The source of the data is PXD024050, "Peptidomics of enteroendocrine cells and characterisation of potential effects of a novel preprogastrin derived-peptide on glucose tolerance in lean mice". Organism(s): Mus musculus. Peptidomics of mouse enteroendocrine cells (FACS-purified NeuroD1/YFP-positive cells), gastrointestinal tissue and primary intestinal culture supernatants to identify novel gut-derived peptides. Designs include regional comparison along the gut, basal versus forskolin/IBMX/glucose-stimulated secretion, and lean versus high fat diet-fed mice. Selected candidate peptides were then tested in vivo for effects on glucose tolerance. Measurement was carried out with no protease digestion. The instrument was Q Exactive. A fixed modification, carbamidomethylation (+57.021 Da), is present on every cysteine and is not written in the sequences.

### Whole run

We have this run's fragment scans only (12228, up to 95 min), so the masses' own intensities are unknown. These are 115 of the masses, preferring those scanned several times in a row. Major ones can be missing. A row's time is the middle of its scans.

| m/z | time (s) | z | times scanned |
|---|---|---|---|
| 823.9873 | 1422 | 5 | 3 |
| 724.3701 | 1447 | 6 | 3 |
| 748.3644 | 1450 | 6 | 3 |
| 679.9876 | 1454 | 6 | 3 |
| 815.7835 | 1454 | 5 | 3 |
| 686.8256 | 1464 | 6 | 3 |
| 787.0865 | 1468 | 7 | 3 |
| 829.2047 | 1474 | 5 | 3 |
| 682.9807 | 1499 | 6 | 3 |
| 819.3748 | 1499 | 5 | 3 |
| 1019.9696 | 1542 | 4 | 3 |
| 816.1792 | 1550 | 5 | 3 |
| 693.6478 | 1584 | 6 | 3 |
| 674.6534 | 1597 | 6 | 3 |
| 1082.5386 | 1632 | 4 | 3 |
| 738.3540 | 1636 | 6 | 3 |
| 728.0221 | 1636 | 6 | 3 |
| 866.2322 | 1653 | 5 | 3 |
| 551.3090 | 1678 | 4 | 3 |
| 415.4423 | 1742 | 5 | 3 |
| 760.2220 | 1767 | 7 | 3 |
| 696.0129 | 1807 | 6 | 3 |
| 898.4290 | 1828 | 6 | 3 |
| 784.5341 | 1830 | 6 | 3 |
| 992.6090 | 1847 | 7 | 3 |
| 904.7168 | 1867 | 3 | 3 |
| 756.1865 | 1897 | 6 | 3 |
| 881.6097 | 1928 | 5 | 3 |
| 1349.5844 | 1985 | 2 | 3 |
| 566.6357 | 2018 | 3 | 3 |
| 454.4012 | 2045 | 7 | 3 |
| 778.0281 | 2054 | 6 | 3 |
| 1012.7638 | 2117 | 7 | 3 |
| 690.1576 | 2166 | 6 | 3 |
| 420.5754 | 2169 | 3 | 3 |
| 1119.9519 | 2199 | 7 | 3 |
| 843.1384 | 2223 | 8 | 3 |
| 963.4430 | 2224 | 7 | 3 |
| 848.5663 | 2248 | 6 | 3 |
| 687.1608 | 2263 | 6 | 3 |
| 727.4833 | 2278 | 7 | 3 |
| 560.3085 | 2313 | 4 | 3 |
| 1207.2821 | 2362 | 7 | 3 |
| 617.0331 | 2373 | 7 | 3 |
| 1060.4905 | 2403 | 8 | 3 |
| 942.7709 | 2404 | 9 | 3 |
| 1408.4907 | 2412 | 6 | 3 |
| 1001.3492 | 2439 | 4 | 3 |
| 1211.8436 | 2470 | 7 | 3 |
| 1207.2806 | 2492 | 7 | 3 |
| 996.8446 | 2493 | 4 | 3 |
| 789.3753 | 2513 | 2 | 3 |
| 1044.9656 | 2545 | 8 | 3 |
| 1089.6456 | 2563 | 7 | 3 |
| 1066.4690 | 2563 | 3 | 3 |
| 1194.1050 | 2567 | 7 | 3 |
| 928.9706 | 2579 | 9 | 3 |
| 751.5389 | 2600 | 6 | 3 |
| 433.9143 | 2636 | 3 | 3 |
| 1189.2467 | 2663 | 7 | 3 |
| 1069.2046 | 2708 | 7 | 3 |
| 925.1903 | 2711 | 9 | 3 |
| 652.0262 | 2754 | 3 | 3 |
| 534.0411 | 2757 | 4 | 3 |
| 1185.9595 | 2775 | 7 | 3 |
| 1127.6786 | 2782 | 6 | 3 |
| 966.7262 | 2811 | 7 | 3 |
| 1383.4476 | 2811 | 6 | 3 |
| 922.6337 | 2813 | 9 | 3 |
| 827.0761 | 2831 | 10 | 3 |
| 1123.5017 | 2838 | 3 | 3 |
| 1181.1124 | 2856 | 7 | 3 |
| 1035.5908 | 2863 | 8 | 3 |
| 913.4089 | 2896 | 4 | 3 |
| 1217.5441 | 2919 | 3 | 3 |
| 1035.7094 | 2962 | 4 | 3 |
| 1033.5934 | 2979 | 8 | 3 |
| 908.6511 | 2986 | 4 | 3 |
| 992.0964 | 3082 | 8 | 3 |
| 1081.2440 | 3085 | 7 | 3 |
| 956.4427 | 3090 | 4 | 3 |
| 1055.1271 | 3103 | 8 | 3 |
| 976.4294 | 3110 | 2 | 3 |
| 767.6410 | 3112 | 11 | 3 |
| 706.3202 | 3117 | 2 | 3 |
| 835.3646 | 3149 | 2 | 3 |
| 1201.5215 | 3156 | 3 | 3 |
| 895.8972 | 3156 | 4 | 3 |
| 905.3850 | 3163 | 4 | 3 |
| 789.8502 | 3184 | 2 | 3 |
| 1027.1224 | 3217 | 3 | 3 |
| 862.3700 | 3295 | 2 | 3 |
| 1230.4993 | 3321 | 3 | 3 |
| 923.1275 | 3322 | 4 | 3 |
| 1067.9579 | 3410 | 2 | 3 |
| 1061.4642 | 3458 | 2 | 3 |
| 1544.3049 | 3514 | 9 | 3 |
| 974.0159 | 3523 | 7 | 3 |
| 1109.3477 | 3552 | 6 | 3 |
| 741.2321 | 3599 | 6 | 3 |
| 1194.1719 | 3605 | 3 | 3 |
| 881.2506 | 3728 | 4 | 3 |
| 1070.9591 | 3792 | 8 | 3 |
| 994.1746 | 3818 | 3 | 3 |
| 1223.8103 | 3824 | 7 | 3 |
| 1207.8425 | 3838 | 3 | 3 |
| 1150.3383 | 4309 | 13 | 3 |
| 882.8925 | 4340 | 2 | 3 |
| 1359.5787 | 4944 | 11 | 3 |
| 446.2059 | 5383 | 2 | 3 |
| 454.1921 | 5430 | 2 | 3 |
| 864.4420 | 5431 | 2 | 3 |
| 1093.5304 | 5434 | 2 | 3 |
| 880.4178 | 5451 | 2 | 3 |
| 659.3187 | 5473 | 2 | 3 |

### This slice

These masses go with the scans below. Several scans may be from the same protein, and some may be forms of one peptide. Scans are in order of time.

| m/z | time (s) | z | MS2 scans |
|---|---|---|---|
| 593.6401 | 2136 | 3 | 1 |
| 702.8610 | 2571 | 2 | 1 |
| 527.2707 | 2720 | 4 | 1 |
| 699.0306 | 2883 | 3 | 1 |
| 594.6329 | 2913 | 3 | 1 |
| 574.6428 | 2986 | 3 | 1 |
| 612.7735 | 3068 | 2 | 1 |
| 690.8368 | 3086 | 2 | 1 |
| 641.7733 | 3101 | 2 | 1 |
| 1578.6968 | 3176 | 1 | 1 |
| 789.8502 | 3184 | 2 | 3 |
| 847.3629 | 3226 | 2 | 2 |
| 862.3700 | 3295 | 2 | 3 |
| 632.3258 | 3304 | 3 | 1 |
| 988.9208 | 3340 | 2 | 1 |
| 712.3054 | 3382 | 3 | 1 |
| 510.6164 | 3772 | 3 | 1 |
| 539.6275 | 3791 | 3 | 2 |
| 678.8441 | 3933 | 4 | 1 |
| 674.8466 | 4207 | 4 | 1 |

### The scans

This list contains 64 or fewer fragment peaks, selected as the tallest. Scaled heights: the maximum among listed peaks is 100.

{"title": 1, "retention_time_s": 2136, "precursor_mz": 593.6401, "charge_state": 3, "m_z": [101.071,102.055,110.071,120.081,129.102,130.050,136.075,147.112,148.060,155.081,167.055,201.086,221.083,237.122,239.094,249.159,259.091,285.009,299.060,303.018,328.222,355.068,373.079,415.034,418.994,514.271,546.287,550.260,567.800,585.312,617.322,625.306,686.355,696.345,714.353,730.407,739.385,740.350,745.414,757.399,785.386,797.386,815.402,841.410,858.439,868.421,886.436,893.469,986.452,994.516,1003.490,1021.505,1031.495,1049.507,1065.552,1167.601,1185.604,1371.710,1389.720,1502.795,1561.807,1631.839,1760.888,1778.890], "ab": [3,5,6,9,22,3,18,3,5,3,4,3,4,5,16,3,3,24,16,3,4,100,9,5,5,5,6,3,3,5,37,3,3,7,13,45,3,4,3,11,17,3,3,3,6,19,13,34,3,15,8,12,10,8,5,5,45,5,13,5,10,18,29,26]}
Matched peaks: 148.060 (y1), 546.287 (y4), 617.322 (y5), 730.407 (y6), 893.469 (y7), 994.516 (y8), 1065.552 (y9), 514.271 (b4), 585.312 (b5), 714.353 (b6), 785.386 (b7), 886.436 (b8), 1389.720 (b12), 1502.795 (b13), 1631.839 (b14), 130.050 (y1-H2O), 259.091 (y2-H2O), 696.345 (b6-H2O), 868.421 (b8-H2O), 1031.495 (b9-H2O), 1371.710 (b12-H2O), 686.355 (b12-H2O²⁺), 858.439 (a8), 1778.890 (precursor), 201.086 (int AE), 102.055 (imm E), 136.075 (imm Y)
Candidate sequences:
1) NRKDAEATYLARIEE | very high

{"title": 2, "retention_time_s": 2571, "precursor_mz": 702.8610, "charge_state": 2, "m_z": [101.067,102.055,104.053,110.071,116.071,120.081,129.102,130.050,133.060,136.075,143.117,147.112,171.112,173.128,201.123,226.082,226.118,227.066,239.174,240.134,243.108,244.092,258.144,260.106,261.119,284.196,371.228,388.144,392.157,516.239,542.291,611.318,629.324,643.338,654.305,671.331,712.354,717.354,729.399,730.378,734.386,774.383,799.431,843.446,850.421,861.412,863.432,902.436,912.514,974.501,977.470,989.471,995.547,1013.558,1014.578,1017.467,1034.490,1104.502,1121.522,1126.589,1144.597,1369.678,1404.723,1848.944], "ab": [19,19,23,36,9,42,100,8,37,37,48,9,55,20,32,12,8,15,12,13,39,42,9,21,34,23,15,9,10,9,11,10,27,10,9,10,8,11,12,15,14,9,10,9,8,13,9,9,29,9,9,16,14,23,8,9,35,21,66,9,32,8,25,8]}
Matched peaks: 133.060 (y1), 261.119 (y2), 392.157 (y3), 734.386 (y6), 863.432 (y7), 977.470 (y8), 1034.490 (y9), 1121.522 (y10), 171.112 (b2), 284.196 (b3), 371.228 (b4), 542.291 (b6), 671.331 (b7), 799.431 (b8), 912.514 (b9), 1013.558 (b10), 1144.597 (b11), 243.108 (y2-H2O), 244.092 (y2-NH3), 717.354 (y6-NH3), 1017.467 (y9-NH3), 1104.502 (y10-NH3), 654.305 (b7-NH3), 995.547 (b10-H2O), 1126.589 (b11-H2O), 143.117 (a2), 643.338 (a7), 173.128 (int LS-CO), 201.123 (int LS), 240.134 (int EK-H2O), 258.144 (int EK), 260.106 (int MQ), 388.144 (int SGNE), 102.055 (imm E), 104.053 (imm M)
Candidate sequences:
1) GLLSGNEKITMQN | very high

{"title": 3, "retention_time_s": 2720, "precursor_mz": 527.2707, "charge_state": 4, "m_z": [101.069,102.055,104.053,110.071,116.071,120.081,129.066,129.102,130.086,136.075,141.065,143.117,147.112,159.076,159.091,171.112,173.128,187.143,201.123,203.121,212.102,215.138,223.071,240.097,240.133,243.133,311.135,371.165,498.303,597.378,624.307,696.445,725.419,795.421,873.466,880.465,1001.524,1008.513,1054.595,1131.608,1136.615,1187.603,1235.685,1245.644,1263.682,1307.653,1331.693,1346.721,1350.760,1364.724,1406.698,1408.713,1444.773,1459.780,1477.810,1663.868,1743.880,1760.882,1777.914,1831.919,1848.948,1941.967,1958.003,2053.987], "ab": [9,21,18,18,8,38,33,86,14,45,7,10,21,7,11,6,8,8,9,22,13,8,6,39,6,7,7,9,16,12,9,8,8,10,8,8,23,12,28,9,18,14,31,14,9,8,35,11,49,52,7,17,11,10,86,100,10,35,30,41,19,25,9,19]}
Matched peaks: 147.112 (y1), 624.307 (y4), 1008.513 (y7), 1136.615 (y8), 1235.685 (y9), 1364.724 (y10), 1477.810 (y11), 1663.868 (y13), 1777.914 (y14), 1848.948 (y15), 129.102 (y1-H2O), 130.086 (y1-NH3), 1346.721 (y10-H2O), 795.421 (y12-NH3²⁺), 1760.882 (y14-NH3), 240.097 (b2-H2O), 311.135 (b3-H2O), 102.055 (a1), 215.138 (int EL-CO), 243.133 (int EL), 371.165 (int QANG), 101.069 (imm Q), 136.075 (imm Y), 159.091 (imm W)
Candidate sequences:
1) EQANGELEVKIRDWYQK | very high

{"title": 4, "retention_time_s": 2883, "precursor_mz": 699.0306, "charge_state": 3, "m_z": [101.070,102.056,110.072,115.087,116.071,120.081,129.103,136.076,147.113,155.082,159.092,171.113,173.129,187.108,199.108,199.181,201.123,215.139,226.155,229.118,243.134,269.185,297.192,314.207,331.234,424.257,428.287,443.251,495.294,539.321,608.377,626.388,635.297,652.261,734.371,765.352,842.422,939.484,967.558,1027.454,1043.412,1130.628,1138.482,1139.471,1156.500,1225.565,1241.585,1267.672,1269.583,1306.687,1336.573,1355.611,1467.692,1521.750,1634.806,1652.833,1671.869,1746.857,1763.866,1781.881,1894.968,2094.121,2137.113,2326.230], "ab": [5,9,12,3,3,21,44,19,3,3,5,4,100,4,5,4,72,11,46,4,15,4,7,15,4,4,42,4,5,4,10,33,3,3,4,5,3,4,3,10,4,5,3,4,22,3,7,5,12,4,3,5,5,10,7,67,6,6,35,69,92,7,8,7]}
Matched peaks: 331.234 (y3), 428.287 (y4), 626.388 (y6), 967.558 (y9), 1130.628 (y10), 1267.672 (y11), 1652.833 (y15), 1781.881 (y16), 1894.968 (y17), 201.123 (b2), 314.207 (b3), 443.251 (b4), 608.377 (y6-H2O), 1763.866 (y16-H2O), 1746.857 (b16-H2O), 173.129 (a2), 171.113 (int PT-CO), 199.108 (int PT), 215.139 (int LE-CO), 226.155 (int PK), 243.134 (int LE), 297.192 (int PKA), 424.257 (int PTPK), 495.294 (int PTPKA), 101.070 (imm Q), 102.056 (imm E), 110.072 (imm H), 136.076 (imm Y)
Candidate sequences:
1) SLLEGQEAHYNNLPTPKAI | very high

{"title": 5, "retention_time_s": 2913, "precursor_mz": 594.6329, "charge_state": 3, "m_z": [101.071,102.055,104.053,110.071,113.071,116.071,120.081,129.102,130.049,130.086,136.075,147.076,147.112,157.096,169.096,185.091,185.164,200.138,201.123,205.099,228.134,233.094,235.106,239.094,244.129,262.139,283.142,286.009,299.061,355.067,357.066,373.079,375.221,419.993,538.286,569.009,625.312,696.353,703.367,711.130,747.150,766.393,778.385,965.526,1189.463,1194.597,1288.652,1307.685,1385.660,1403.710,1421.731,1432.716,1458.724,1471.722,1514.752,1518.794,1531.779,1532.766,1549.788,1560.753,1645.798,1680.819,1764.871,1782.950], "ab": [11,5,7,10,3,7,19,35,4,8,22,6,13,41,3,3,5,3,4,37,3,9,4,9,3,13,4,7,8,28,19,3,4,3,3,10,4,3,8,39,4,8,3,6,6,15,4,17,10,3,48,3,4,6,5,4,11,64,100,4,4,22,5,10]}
Matched peaks: 147.112 (y1), 262.139 (y2), 375.221 (y3), 538.286 (y4), 625.312 (y5), 696.353 (y6), 965.526 (y8), 1194.597 (y10), 1307.685 (y11), 1421.731 (y12), 1549.788 (y13), 1680.819 (y14), 233.094 (b2), 129.102 (y1-H2O), 130.086 (y1-NH3), 244.129 (y2-H2O), 1403.710 (y12-H2O), 1531.779 (y13-H2O), 1532.766 (y13-NH3), 766.393 (y13-H2O²⁺), 205.099 (a2), 200.138 (int NL-CO), 228.134 (int NL), 101.071 (imm Q), 104.053 (imm M), 136.075 (imm Y)
Candidate sequences:
1) TMQNLNDRLASYLDK | very high

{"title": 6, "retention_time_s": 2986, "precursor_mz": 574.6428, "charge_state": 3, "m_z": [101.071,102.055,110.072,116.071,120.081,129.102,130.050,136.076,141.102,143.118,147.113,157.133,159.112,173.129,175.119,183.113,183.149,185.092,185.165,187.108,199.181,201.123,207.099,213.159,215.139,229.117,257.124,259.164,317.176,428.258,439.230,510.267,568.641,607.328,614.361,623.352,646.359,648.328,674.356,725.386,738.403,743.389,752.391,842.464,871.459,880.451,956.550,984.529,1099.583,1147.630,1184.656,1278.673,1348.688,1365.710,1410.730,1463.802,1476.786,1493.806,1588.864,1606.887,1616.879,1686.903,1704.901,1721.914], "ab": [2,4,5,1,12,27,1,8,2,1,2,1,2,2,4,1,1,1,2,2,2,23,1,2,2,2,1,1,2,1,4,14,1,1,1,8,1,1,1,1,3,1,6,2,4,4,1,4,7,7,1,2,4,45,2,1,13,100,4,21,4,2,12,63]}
Matched peaks: 175.119 (y1), 439.230 (y3), 510.267 (y4), 623.352 (y5), 752.391 (y6), 880.451 (y7), 1278.673 (y10), 1365.710 (y11), 1493.806 (y12), 1606.887 (y13), 229.117 (b2), 842.464 (b7), 1099.583 (b9), 1348.688 (y11-NH3), 674.356 (y11-H2O²⁺), 1476.786 (y12-NH3), 738.403 (y12-H2O²⁺), 1588.864 (y13-H2O), 201.123 (a2), 568.641 (precursor-H2O³⁺), 1721.914 (precursor), 101.071 (imm Q), 102.055 (imm E), 136.076 (imm Y)
Candidate sequences:
1) DIKSRLEQEIATYR | very high

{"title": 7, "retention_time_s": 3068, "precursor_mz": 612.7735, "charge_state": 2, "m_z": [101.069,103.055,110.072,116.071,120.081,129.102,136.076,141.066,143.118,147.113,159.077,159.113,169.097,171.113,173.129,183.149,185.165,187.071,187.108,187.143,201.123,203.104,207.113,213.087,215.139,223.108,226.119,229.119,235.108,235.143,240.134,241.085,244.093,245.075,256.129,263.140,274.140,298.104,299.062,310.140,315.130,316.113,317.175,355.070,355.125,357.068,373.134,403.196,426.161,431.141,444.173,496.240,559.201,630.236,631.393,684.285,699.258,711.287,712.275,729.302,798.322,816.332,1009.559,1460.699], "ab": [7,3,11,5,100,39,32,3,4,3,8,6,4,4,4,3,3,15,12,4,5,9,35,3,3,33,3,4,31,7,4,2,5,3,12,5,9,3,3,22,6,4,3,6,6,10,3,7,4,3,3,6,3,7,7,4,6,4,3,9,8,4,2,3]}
Matched peaks: 223.108 (y2), 310.140 (y3), 496.240 (y5), 187.071 (b2), 316.113 (b3), 431.141 (b4), 559.201 (b5), 630.236 (b6), 729.302 (b7), 816.332 (b8), 298.104 (b3-H2O), 711.287 (b7-H2O), 712.275 (b7-NH3), 798.322 (b8-H2O), 159.077 (a2), 256.129 (int SVS-H2O), 274.140 (int SVS), 315.130 (int DQA), 355.125 (int EDQ-H2O), 373.134 (int EDQ), 444.173 (int EDQA), 101.069 (imm Q), 120.081 (imm F)
Candidate sequences:
1) GEEDQAVSVSFG | very high

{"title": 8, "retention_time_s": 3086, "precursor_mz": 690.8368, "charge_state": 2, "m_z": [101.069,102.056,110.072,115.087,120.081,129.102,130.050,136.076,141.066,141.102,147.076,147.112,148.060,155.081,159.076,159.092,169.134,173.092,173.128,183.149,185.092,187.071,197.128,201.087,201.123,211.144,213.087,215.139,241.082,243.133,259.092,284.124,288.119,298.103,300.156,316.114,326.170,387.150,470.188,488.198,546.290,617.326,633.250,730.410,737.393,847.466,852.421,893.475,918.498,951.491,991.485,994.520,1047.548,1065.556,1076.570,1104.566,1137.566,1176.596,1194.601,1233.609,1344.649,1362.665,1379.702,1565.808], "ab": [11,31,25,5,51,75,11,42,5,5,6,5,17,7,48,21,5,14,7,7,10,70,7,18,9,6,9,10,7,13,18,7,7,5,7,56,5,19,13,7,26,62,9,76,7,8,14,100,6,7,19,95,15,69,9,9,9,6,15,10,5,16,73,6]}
Compared with scan 1, this peptide measures about 398.24 Da lighter. Shared peaks include that scan's y1, y4, y5, y6, y7, y8 and y9. Shifted by that mass: that scan's b5 to 187.071 (b2 here), b6 to 316.114 (b3 here), b7 to 387.150 (b4 here), b8 to 488.198 (b5 here), b12 to 991.485 (b9 here).
Matched peaks: 148.060 (y1), 546.290 (y4), 617.326 (y5), 730.410 (y6), 893.475 (y7), 994.520 (y8), 1065.556 (y9), 1194.601 (y10), 187.071 (b2), 316.114 (b3), 387.150 (b4), 488.198 (b5), 991.485 (b9), 1104.566 (b10), 1233.609 (b11), 130.050 (y1-H2O), 259.092 (y2-H2O), 1047.548 (y9-H2O), 1176.596 (y10-H2O), 298.103 (b3-H2O), 470.188 (b5-H2O), 633.250 (b6-H2O), 159.076 (a2), 288.119 (a3), 1076.570 (a10), 155.081 (int AT-H2O), 173.092 (int AT), 201.087 (int AE), 215.139 (int IE-CO), 243.133 (int IE), 102.056 (imm E), 136.076 (imm Y)
Candidate sequences:
1) DAEATYLARIEE | very high

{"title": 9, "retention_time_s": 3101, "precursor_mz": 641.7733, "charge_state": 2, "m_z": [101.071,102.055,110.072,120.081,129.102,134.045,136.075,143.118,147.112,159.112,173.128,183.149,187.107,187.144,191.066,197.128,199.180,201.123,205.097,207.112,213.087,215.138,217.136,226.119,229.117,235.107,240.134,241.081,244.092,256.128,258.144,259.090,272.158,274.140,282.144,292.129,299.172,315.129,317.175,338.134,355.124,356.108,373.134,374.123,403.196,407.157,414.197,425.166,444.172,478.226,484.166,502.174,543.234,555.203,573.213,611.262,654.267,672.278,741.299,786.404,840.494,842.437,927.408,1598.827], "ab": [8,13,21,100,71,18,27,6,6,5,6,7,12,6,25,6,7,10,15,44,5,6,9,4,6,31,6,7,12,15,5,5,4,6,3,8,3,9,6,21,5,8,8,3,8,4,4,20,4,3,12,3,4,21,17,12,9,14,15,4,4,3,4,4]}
Matched peaks: 134.045 (y1), 191.066 (y2), 338.134 (y3), 425.166 (y4), 611.262 (y6), 259.090 (b2), 374.123 (b3), 502.174 (b4), 573.213 (b5), 672.278 (b6), 407.157 (y4-H2O), 241.081 (b2-H2O), 356.108 (b3-H2O), 484.166 (b4-H2O), 555.203 (b5-H2O), 654.267 (b6-H2O), 741.299 (b7-H2O), 927.408 (b9-H2O), 102.055 (a1), 159.112 (int VS-CO), 187.107 (int VS), 205.097 (int FG), 207.112 (int SF-CO), 235.107 (int SF), 240.134 (int AVS-H2O), 244.092 (int DQ), 256.128 (int SVS-H2O), 258.144 (int AVS), 274.140 (int SVS), 292.129 (int SFG), 299.172 (int QAV), 315.129 (int DQA), 355.124 (int EDQ-H2O), 373.134 (int EDQ), 414.197 (int DQAV), 444.172 (int EDQA), 101.071 (imm Q), 120.081 (imm F)
Candidate sequences:
1) EEDQAVSVSFGD | very high

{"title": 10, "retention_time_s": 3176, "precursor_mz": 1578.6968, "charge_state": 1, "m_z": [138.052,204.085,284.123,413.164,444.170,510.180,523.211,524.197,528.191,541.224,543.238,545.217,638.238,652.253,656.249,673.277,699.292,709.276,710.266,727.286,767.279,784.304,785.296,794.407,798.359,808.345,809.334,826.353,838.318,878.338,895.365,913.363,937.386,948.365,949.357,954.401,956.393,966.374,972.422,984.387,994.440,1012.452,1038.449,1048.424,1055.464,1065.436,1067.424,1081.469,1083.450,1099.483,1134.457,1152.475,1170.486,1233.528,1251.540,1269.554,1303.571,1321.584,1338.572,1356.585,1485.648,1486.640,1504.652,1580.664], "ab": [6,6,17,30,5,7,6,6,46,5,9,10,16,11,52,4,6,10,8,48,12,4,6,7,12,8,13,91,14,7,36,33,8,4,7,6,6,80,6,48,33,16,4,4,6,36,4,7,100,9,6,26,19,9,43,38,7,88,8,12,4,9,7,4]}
Against scan 7, the neutral mass is about 354.16 Da heavier. Shifted by that mass: that scan's b2 to 541.224 (b5 here), b4 to 785.296 (b7 here), b6 to 984.387 (b9 here), b7 to 1083.450 (b10 here), b8 to 1170.486 (b11 here).
Matched peaks: 794.407 (y8), 1321.584 (y13), 541.224 (b5), 785.296 (b7), 984.387 (b9), 1083.450 (b10), 1170.486 (b11), 1269.554 (b12), 1356.585 (b13), 1303.571 (y13-H2O), 767.279 (b7-H2O), 966.374 (b9-H2O), 1065.436 (b10-H2O), 1152.475 (b11-H2O), 1251.540 (b12-H2O), 1338.572 (b13-H2O), 1485.648 (b14-H2O), 1486.640 (b14-NH3), 956.393 (a9), 1055.464 (a10), 284.123 (int PGE), 413.164 (int PGEE), 444.170 (int EDQA), 528.191 (int PGEED), 656.249 (int PGEEDQ)
Candidate sequences:
1) EQPGEEDQAVSVSFG | high
2) EQPGEDEQAVSVSFG | very low

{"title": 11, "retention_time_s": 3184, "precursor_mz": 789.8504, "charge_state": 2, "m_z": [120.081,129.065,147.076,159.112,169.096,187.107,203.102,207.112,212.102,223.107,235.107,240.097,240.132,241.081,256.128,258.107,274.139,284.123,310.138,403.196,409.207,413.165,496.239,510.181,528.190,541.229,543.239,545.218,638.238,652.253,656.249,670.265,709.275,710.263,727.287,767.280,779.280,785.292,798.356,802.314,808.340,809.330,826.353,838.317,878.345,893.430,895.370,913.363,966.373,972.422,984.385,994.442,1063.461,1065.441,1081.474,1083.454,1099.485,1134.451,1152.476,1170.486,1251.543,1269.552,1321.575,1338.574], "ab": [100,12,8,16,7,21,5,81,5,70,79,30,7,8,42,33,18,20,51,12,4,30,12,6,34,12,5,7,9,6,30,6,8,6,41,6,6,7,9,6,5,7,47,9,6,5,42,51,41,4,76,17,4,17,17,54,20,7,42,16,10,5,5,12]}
The same neutral mass as scan 10, in a different charge state and at about the same time. Shared peaks include scan 10's b7, b9, b10, b11, b12 and y13.
Matched peaks: 223.107 (y2), 310.138 (y3), 409.207 (y4), 496.239 (y5), 1321.575 (y13), 258.107 (b2), 670.265 (b6), 785.292 (b7), 984.385 (b9), 1083.454 (b10), 1170.486 (b11), 1269.552 (b12), 240.097 (b2-H2O), 241.081 (b2-NH3), 652.253 (b6-H2O), 767.280 (b7-H2O), 966.373 (b9-H2O), 1065.441 (b10-H2O), 1152.476 (b11-H2O), 1251.543 (b12-H2O), 1338.574 (b13-H2O), 159.112 (int VS-CO), 169.096 (int VS-H2O), 187.107 (int VS), 207.112 (int SF-CO), 235.107 (int SF), 256.128 (int SVS-H2O), 274.139 (int SVS), 284.123 (int PGE), 413.165 (int PGEE), 528.190 (int PGEED), 656.249 (int PGEEDQ), 120.081 (imm F)
Candidate sequences:
1) EQPGEEDQAVSVSFG | very high

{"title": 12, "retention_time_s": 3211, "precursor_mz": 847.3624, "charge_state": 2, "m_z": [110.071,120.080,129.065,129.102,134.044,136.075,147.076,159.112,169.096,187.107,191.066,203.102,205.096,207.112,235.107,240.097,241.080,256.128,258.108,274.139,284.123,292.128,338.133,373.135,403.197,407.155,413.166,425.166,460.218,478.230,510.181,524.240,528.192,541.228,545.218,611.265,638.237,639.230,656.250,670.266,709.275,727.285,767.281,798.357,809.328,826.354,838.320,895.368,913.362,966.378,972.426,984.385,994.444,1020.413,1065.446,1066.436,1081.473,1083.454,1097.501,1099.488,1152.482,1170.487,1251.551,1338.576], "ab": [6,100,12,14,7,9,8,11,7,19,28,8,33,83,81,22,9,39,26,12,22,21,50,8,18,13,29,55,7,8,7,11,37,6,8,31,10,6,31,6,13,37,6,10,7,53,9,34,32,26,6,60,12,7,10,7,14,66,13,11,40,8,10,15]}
Relative to scan 10, the neutral mass is about 115.02 Da heavier. Shared peaks include that scan's b5, b9, b10 and b11.
Matched peaks: 134.044 (y1), 191.066 (y2), 338.133 (y3), 425.166 (y4), 611.265 (y6), 258.108 (b2), 541.228 (b5), 670.266 (b6), 984.385 (b9), 1083.454 (b10), 1170.487 (b11), 407.155 (y4-H2O), 240.097 (b2-H2O), 241.080 (b2-NH3), 767.281 (b7-H2O), 966.378 (b9-H2O), 1065.446 (b10-H2O), 1066.436 (b10-NH3), 1152.482 (b11-H2O), 1251.551 (b12-H2O), 1338.576 (b13-H2O), 159.112 (int VS-CO), 169.096 (int VS-H2O), 187.107 (int VS), 205.096 (int FG), 207.112 (int SF-CO), 235.107 (int SF), 256.128 (int SVS-H2O), 274.139 (int SVS), 284.123 (int PGE), 292.128 (int SFG), 373.135 (int EDQ), 413.166 (int PGEE), 528.192 (int PGEED), 656.250 (int PGEEDQ), 120.080 (imm F)
Candidate sequences:
1) EQPGEEDQAVSVSFGD | very high

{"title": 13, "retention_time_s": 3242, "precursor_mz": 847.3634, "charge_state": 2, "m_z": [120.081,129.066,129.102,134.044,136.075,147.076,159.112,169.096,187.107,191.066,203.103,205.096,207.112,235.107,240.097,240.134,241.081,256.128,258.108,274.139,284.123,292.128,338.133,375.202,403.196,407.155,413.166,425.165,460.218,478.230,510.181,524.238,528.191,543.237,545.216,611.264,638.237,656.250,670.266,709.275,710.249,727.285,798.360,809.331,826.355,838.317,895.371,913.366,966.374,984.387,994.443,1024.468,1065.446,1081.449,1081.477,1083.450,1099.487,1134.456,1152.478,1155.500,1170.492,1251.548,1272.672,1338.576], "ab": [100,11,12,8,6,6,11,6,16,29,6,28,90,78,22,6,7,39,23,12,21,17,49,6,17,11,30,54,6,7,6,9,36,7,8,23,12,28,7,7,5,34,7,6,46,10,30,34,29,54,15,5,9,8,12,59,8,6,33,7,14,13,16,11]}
The same precursor as scan 12. Shared peaks include scan 12's b9, b10, b11, y1, y2, y3, y4 and y6.
Matched peaks: 134.044 (y1), 191.066 (y2), 338.133 (y3), 425.165 (y4), 524.238 (y5), 611.264 (y6), 258.108 (b2), 670.266 (b6), 984.387 (b9), 1083.450 (b10), 1170.492 (b11), 407.155 (y4-H2O), 240.097 (b2-H2O), 241.081 (b2-NH3), 966.374 (b9-H2O), 1065.446 (b10-H2O), 1152.478 (b11-H2O), 1251.548 (b12-H2O), 1338.576 (b13-H2O), 159.112 (int VS-CO), 169.096 (int VS-H2O), 187.107 (int VS), 205.096 (int FG), 207.112 (int SF-CO), 235.107 (int SF), 256.128 (int SVS-H2O), 274.139 (int SVS), 284.123 (int PGE), 292.128 (int SFG), 413.166 (int PGEE), 528.191 (int PGEED), 656.250 (int PGEEDQ), 120.081 (imm F)
Candidate sequences:
1) EQPGEEDQAVSVSFGD | very high

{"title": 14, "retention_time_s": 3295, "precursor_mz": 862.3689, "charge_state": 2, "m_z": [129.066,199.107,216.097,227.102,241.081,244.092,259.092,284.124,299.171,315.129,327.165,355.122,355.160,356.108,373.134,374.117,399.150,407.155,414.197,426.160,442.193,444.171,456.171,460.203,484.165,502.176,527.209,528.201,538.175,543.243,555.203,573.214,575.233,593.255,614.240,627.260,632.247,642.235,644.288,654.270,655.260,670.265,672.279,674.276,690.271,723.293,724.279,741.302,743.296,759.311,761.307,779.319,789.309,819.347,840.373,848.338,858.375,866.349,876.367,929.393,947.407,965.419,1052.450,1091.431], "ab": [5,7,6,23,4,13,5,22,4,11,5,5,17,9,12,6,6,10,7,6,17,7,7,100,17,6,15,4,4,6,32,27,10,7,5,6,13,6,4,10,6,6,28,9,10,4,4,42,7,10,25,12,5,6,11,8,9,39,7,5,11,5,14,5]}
Compared with scan 9, this peptide measures about 441.19 Da heavier. Recurring here: scan 9's b2, b3, b4, b5 and b6. Moved by the same mass: scan 9's y1 to 575.233 (y6 here), y2 to 632.247 (y7 here), y3 to 779.319 (y8 here), y4 to 866.349 (y9 here), y6 to 1052.450 (y11 here).
Matched peaks: 460.203 (y5), 575.233 (y6), 632.247 (y7), 779.319 (y8), 866.349 (y9), 965.419 (y10), 1052.450 (y11), 259.092 (b2), 374.117 (b3), 502.176 (b4), 573.214 (b5), 672.279 (b6), 759.311 (b7), 858.375 (b8), 216.097 (y3-H2O), 442.193 (y5-H2O), 614.240 (y7-H2O), 761.307 (y8-H2O), 848.338 (y9-H2O), 947.407 (y10-H2O), 241.081 (b2-H2O), 356.108 (b3-H2O), 484.165 (b4-H2O), 555.203 (b5-H2O), 654.270 (b6-H2O), 655.260 (b6-NH3), 741.302 (b7-H2O), 840.373 (b8-H2O), 644.288 (a6), 129.066 (int GA), 199.107 (int PE-CO), 227.102 (int PE), 244.092 (int DQ), 284.124 (int PEG), 299.171 (int QAV), 315.129 (int DQA), 355.122 (int EDQ-H2O), 355.160 (int PEGA), 373.134 (int EDQ), 399.150 (int GDPE), 407.155 (int SFGD), 414.197 (int DQAV), 444.171 (int EDQA)
Candidate sequences:
1) EEDQAVSVSFGDPEGAS | moderate
2) EEDQAVSVSFGDPEGSA | very low

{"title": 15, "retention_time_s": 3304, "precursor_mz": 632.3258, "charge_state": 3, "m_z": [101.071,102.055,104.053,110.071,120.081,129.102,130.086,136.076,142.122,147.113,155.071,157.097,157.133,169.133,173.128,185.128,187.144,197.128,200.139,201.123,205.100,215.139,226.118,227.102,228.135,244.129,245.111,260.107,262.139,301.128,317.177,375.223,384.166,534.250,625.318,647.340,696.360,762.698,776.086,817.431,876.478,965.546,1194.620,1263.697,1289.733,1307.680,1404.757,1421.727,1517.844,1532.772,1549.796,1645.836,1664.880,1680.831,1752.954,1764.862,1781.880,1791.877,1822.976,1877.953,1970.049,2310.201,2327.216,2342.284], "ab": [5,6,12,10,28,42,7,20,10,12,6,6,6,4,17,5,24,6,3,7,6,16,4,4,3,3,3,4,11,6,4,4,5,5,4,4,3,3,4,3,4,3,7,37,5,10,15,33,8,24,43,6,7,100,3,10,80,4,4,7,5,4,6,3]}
Relative to scan 5, this peptide measures about 113.08 Da heavier. Recurring here: that scan's y5, y6, y8, y10, y11, y12, y13 and y14.
Matched peaks: 147.113 (y1), 262.139 (y2), 375.223 (y3), 625.318 (y5), 696.360 (y6), 965.546 (y8), 1194.620 (y10), 1307.680 (y11), 1421.727 (y12), 1549.796 (y13), 1680.831 (y14), 1781.880 (y15), 215.139 (b2), 129.102 (y1-H2O), 130.086 (y1-NH3), 244.129 (y2-H2O), 245.111 (y2-NH3), 1532.772 (y13-NH3), 1764.862 (y15-NH3), 197.128 (b2-H2O), 187.144 (a2), 157.133 (int LA-CO), 185.128 (int LA), 200.139 (int NL-CO), 228.135 (int NL), 260.107 (int MQ), 101.071 (imm Q), 104.053 (imm M), 136.076 (imm Y)
Candidate sequences:
1) ITMQNLNDRLASYLDK | very high

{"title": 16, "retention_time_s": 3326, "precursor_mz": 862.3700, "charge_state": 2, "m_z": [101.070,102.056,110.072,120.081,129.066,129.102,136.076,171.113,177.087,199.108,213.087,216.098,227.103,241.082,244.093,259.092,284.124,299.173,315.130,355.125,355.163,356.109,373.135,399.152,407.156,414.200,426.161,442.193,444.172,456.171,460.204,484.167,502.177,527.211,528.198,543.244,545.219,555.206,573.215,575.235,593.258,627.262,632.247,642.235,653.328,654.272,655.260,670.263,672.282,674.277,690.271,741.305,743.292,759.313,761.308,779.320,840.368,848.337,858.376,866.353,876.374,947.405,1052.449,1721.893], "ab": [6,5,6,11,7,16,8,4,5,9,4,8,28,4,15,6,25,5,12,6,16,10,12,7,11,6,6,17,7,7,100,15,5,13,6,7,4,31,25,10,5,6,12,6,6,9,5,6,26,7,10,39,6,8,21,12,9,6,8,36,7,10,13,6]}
Compared with scan 9, this peptide measures about 441.19 Da heavier. The peaks in common include that scan's b2, b4, b5 and b6. Shifted by that mass: that scan's y1 to 575.235 (y6 here), y2 to 632.247 (y7 here), y3 to 779.320 (y8 here), y4 to 866.353 (y9 here), y6 to 1052.449 (y11 here).
Matched peaks: 177.087 (y2), 460.204 (y5), 575.235 (y6), 632.247 (y7), 779.320 (y8), 866.353 (y9), 1052.449 (y11), 259.092 (b2), 502.177 (b4), 573.215 (b5), 672.282 (b6), 759.313 (b7), 858.376 (b8), 216.098 (y3-H2O), 442.193 (y5-H2O), 761.308 (y8-H2O), 848.337 (y9-H2O), 947.405 (y10-H2O), 241.082 (b2-H2O), 356.109 (b3-H2O), 484.167 (b4-H2O), 555.206 (b5-H2O), 654.272 (b6-H2O), 655.260 (b6-NH3), 741.305 (b7-H2O), 840.368 (b8-H2O), 102.056 (a1), 545.219 (a5), 129.066 (int GA), 171.113 (int AV), 199.108 (int PE-CO), 213.087 (int DP), 227.103 (int PE), 244.093 (int DQ), 284.124 (int PEG), 299.173 (int QAV), 315.130 (int DQA), 355.125 (int EDQ-H2O), 355.163 (int PEGA), 373.135 (int EDQ), 399.152 (int GDPE), 407.156 (int SFGD), 414.200 (int DQAV), 444.172 (int EDQA), 101.070 (imm Q), 120.081 (imm F)
Candidate sequences:
1) EEDQAVSVSFGDPEGAS | low
2) EEDQAVSVSFGDPEGSA | low

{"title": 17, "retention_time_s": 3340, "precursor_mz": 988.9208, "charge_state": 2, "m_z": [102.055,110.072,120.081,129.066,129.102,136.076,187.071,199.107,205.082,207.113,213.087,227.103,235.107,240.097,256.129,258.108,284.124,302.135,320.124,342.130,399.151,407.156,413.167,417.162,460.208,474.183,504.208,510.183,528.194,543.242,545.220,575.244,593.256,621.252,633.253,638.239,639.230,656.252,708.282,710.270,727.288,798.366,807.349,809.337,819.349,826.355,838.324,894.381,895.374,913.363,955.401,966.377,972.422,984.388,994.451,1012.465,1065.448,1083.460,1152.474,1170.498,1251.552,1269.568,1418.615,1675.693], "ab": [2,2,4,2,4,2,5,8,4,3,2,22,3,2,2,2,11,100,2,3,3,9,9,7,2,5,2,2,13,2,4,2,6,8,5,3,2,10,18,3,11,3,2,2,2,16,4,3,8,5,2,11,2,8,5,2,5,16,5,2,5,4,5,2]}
Compared with scan 13, this peptide measures about 283.11 Da heavier. Shared peaks include scan 13's b2, b9, b10 and b11. Moved by the same mass: scan 13's y1 to 417.162 (y4 here), y2 to 474.183 (y5 here), y3 to 621.252 (y6 here), y4 to 708.282 (y7 here), y5 to 807.349 (y8 here).
Matched peaks: 205.082 (y2), 302.135 (y3), 417.162 (y4), 474.183 (y5), 621.252 (y6), 708.282 (y7), 807.349 (y8), 894.381 (y9), 258.108 (b2), 913.363 (b8), 984.388 (b9), 1083.460 (b10), 1170.498 (b11), 1269.568 (b12), 1675.693 (b16), 187.071 (y2-H2O), 284.124 (y3-H2O), 399.151 (y4-H2O), 1418.615 (y14-H2O), 240.097 (b2-H2O), 966.377 (b9-H2O), 1065.448 (b10-H2O), 1152.474 (b11-H2O), 1251.552 (b12-H2O), 102.055 (a1), 199.107 (int PE-CO), 207.113 (int SF-CO), 213.087 (int DP), 227.103 (int PE), 235.107 (int SF), 320.124 (int FGD), 342.130 (int DPE), 407.156 (int SFGD), 413.167 (int PGEE), 528.194 (int PGEED), 656.252 (int PGEEDQ), 120.081 (imm F)
Candidate sequences:
1) EQPGEEDQAVSVSFGDPEG | high
2) EQPGEDEQAVSVSFGDPEG | very low

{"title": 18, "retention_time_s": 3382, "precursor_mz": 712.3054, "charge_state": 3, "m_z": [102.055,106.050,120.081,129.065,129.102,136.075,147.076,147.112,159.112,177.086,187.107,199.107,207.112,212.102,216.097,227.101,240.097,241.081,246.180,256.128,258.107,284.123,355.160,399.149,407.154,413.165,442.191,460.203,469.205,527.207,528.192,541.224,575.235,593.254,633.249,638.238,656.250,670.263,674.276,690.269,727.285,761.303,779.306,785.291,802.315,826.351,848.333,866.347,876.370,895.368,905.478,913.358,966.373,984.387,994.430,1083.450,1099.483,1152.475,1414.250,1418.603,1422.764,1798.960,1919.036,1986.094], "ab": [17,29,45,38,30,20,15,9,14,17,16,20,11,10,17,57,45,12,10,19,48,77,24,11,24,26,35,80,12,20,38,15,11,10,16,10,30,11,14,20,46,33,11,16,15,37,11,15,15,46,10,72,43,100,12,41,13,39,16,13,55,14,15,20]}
Relative to scan 17, this peptide measures about 158.07 Da heavier. Shared peaks include scan 17's b2, b8, b9 and b10. Shifted by that mass: scan 17's y3 to 460.203 (y5 here), y4 to 575.235 (y6 here), y7 to 866.347 (y9 here).
Matched peaks: 106.050 (y1), 177.086 (y2), 460.203 (y5), 575.235 (y6), 866.347 (y9), 258.107 (b2), 355.160 (b3), 541.224 (b5), 670.263 (b6), 785.291 (b7), 913.358 (b8), 984.387 (b9), 1083.450 (b10), 216.097 (y3-H2O), 442.191 (y5-H2O), 761.303 (y8-H2O), 848.333 (y9-H2O), 240.097 (b2-H2O), 241.081 (b2-NH3), 966.373 (b9-H2O), 1152.475 (b11-H2O), 102.055 (a1), 129.065 (int GA), 159.112 (int VS-CO), 187.107 (int VS), 199.107 (int PE-CO), 227.101 (int PE), 284.123 (int PGE), 399.149 (int GDPE), 407.154 (int SFGD), 413.165 (int PGEE), 528.192 (int PGEED), 656.250 (int PGEEDQ), 120.081 (imm F)
Candidate sequences:
1) EQPGEEDQAVSVSFGDPEGAS | moderate
2) EQPGEEDQAVSVSFGDPEGSA | very low

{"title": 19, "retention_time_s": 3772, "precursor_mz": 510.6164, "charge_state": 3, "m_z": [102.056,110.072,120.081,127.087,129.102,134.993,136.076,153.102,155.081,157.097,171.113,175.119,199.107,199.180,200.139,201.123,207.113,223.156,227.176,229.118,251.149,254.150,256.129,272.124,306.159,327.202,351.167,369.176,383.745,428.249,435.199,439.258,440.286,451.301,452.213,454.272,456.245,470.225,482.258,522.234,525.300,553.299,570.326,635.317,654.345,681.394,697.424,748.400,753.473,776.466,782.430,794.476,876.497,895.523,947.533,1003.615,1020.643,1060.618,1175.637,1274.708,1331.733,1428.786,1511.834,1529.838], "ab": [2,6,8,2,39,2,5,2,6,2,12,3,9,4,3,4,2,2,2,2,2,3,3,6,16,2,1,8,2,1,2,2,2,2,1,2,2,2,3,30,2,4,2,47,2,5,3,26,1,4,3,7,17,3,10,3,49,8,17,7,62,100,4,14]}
Matched peaks: 175.119 (y1), 306.159 (y2), 435.199 (y3), 522.234 (y4), 635.317 (y5), 748.400 (y6), 876.497 (y7), 947.533 (y8), 1060.618 (y9), 1175.637 (y10), 1274.708 (y11), 1331.733 (y12), 1428.786 (y13), 199.107 (b2), 256.129 (b3), 470.225 (b5), 654.345 (b7), 895.523 (b9), 452.213 (b5-H2O), 439.258 (b9-H2O²⁺), 171.113 (a2), 1529.838 (precursor), 127.087 (int PG-CO), 129.102 (int GV-CO), 155.081 (int PG), 157.097 (int GV), 199.180 (int IL-CO), 200.139 (int AK), 201.123 (int LS), 227.176 (int IL), 229.118 (int DL), 254.150 (int PGV), 272.124 (int GVD), 369.176 (int PGVD), 428.249 (int DLAK), 482.258 (int PGVDL), 553.299 (int PGVDLA), 102.056 (imm E)
Candidate sequences:
1) TPGVDLAKILSEMR | very high

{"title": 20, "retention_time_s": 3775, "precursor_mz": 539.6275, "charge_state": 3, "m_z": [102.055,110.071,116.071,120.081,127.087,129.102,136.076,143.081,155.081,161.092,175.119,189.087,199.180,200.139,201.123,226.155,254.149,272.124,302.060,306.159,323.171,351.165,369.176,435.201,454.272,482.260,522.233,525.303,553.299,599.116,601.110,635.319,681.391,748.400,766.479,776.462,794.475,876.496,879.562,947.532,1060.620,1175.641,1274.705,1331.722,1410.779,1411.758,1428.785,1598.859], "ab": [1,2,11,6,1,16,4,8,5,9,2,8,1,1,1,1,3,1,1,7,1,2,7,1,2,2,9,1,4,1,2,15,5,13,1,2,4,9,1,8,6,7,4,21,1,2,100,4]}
Relative to scan 19, the neutral mass is about 87.03 Da heavier. The peaks in common include that scan's y6, y7, y8, y9, y10, y11, y12 and y13.
Matched peaks: 175.119 (y1), 306.159 (y2), 435.201 (y3), 522.233 (y4), 635.319 (y5), 748.400 (y6), 876.496 (y7), 947.532 (y8), 1060.620 (y9), 1175.641 (y10), 1274.705 (y11), 1331.722 (y12), 1428.785 (y13), 189.087 (b2), 1410.779 (y13-H2O), 1411.758 (y13-NH3), 161.092 (a2), 127.087 (int PG-CO), 155.081 (int PG), 200.139 (int AK), 201.123 (int LS), 254.149 (int PGV), 272.124 (int GVD), 369.176 (int PGVD), 482.260 (int PGVDL), 553.299 (int PGVDLA), 102.055 (imm E)
Candidate sequences:
1) STPGVDLAKILSEMR | very high

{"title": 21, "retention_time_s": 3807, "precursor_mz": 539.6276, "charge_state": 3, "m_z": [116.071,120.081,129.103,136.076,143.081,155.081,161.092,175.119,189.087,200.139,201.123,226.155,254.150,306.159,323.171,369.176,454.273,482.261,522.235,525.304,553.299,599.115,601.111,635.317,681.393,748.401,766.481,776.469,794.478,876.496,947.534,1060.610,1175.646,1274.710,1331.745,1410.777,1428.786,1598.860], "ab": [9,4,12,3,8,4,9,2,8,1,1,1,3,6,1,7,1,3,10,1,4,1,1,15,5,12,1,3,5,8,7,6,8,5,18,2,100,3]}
The same precursor as scan 20. Shared peaks include scan 20's y6, y7, y8, y9, y10, y11, y12 and y13.
Matched peaks: 175.119 (y1), 306.159 (y2), 522.235 (y4), 635.317 (y5), 748.401 (y6), 876.496 (y7), 947.534 (y8), 1060.610 (y9), 1175.646 (y10), 1274.710 (y11), 1331.745 (y12), 1428.786 (y13), 189.087 (b2), 1410.777 (y13-H2O), 161.092 (a2), 155.081 (int PG), 200.139 (int AK), 201.123 (int LS), 254.150 (int PGV), 369.176 (int PGVD), 482.261 (int PGVDL), 553.299 (int PGVDLA)
Candidate sequences:
1) STPGVDLAKILSEMR | very high

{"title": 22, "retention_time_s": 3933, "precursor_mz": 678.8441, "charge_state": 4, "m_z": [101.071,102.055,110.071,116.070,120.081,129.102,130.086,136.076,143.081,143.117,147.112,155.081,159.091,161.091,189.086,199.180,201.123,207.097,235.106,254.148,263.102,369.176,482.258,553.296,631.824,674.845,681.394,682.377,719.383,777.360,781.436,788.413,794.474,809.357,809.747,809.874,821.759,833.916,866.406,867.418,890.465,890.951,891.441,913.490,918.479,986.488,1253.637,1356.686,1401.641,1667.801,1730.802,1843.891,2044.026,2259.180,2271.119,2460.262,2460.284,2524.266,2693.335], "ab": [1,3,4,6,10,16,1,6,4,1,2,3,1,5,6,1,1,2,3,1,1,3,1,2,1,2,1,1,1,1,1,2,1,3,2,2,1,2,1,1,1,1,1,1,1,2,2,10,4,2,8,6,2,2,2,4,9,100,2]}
Against scan 21, this peptide measures about 1095.49 Da heavier. The peaks in common include scan 21's b2. Shifted by that mass: scan 21's y2 to 1401.641 (y11 here), y5 to 1730.802 (y14 here), y6 to 1843.891 (y15 here), y10 to 2271.119 (y19 here), y13 to 2524.266 (y22 here).
Matched peaks: 147.112 (y1), 1401.641 (y11), 809.357 (y13²⁺), 1730.802 (y14), 1843.891 (y15), 986.488 (y16²⁺), 719.383 (y18³⁺), 2271.119 (y19), 809.747 (y21³⁺), 2524.266 (y22), 631.824 (y22⁴⁺), 189.086 (b2), 129.102 (y1-H2O), 130.086 (y1-NH3), 777.360 (y13-CH4SO²⁺), 2460.262 (y22-CH4SO), 1253.637 (y22-H2O²⁺), 161.091 (a2), 1356.686 (precursor²⁺), 155.081 (int PG), 201.123 (int LS), 254.148 (int PGV), 369.176 (int PGVD), 482.258 (int PGVDL), 553.296 (int PGVDLA), 101.071 (imm Q), 102.055 (imm E), 136.076 (imm Y)
Candidate sequences:
1) STPGVDLAKILSEMRSQYEIM[+15.9949]AEK | low
2) STPGVDLAKILSEM[+15.9949]RSQYEIMAEK | very low

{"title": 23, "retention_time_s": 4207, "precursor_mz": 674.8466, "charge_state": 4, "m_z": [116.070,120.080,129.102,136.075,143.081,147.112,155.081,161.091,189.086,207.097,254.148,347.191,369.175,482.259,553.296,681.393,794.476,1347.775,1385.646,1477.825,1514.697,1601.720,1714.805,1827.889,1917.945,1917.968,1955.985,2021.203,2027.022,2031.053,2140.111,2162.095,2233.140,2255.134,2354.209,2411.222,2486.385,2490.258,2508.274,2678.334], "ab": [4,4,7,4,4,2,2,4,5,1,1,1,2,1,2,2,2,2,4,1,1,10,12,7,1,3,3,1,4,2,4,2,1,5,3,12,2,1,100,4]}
Compared with scan 21, the neutral mass is about 1079.50 Da heavier. Shared peaks include scan 21's b2. Shifted by that mass: that scan's y2 to 1385.646 (y11 here), y4 to 1601.720 (y13 here), y5 to 1714.805 (y14 here), y6 to 1827.889 (y15 here), y7 to 1955.985 (y16 here).
Matched peaks: 147.112 (y1), 347.191 (y3), 1385.646 (y11), 1514.697 (y12), 1601.720 (y13), 1714.805 (y14), 1827.889 (y15), 1955.985 (y16), 2027.022 (y17), 2140.111 (y18), 2255.134 (y19), 2354.209 (y20), 2411.222 (y21), 2508.274 (y22), 189.086 (b2), 129.102 (y1-H2O), 2490.258 (y22-H2O), 161.091 (a2), 155.081 (int PG), 254.148 (int PGV), 369.175 (int PGVD), 482.259 (int PGVDL), 553.296 (int PGVDLA), 136.075 (imm Y)
Candidate sequences:
1) STPGVDLAKILSEMRSQYEIMAEK | very high

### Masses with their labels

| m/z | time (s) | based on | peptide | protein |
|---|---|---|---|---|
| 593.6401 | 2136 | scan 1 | NRKDAEATYLARIEE | Krt19 (or a close relative) |
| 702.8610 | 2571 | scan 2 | GLLSGNEKITMQN | Krt19 (or a close relative) |
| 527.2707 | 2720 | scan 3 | EQANGELEVKIRDWYQK | Krt19 (or a close relative) |
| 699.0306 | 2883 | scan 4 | SLLEGQEAHYNNLPTPKAI | Krt19 (or a close relative) |
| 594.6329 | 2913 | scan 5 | TMQNLNDRLASYLDK | Krt19 (or a close relative) |
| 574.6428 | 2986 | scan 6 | DIKSRLEQEIATYR | Krt19 (or a close relative) |
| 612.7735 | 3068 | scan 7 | GEEDQAVSVSFG | Defa24 (or a close relative) |
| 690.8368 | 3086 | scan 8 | DAEATYLARIEE | Krt19 (or a close relative) |
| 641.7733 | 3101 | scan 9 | EEDQAVSVSFGD | Defa24 (or a close relative) |
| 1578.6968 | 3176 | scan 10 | EQPGEEDQAVSVSFG | Defa24 (or a close relative) |
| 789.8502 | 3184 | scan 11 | EQPGEEDQAVSVSFG | Defa24 (or a close relative) |
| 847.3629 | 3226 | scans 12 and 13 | EQPGEEDQAVSVSFGD | Defa24 (or a close relative) |
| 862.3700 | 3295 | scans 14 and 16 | EEDQAVSVSFGDPEGAS (uncertain) | Defa24, if the peptide is right |
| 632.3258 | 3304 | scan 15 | ITMQNLNDRLASYLDK | Krt19 (or a close relative) |
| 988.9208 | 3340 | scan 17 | EQPGEEDQAVSVSFGDPEG | Defa24 (or a close relative) |
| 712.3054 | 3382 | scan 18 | EQPGEEDQAVSVSFGDPEGAS (uncertain) | Defa24, if the peptide is right |
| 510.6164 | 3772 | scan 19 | TPGVDLAKILSEMR | Krt19 (or a close relative) |
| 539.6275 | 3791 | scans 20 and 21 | STPGVDLAKILSEMR | Krt19 (or a close relative) |
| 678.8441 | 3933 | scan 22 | STPGVDLAKILSEMRSQYEIM[+15.9949]AEK (site uncertain) | Krt19 (or a close relative) |
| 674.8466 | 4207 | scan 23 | STPGVDLAKILSEMRSQYEIMAEK | Krt19 (or a close relative) |

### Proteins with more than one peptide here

- Scans 1, 2, 3, 4, 5, 6, 8, 15, 19, 20, 21, 22 and 23: 11 peptides of Keratin, type I cytoskeletal 19 (Krt19, P19001). These scans cover residues 77-100, 105-121, 242-280 and 371-403 of its 403 residues. 3 of the peptides could also come from a close relative.
- Scans 7, 9, 10, 11, 12, 13 and 17: 5 peptides of Alpha-defensin 24 (Defa24, Q5G865). These scans cover residues 33-51 of its 93 residues. Each could also come from a close relative. Scans 14, 16 and 18 may belong here too.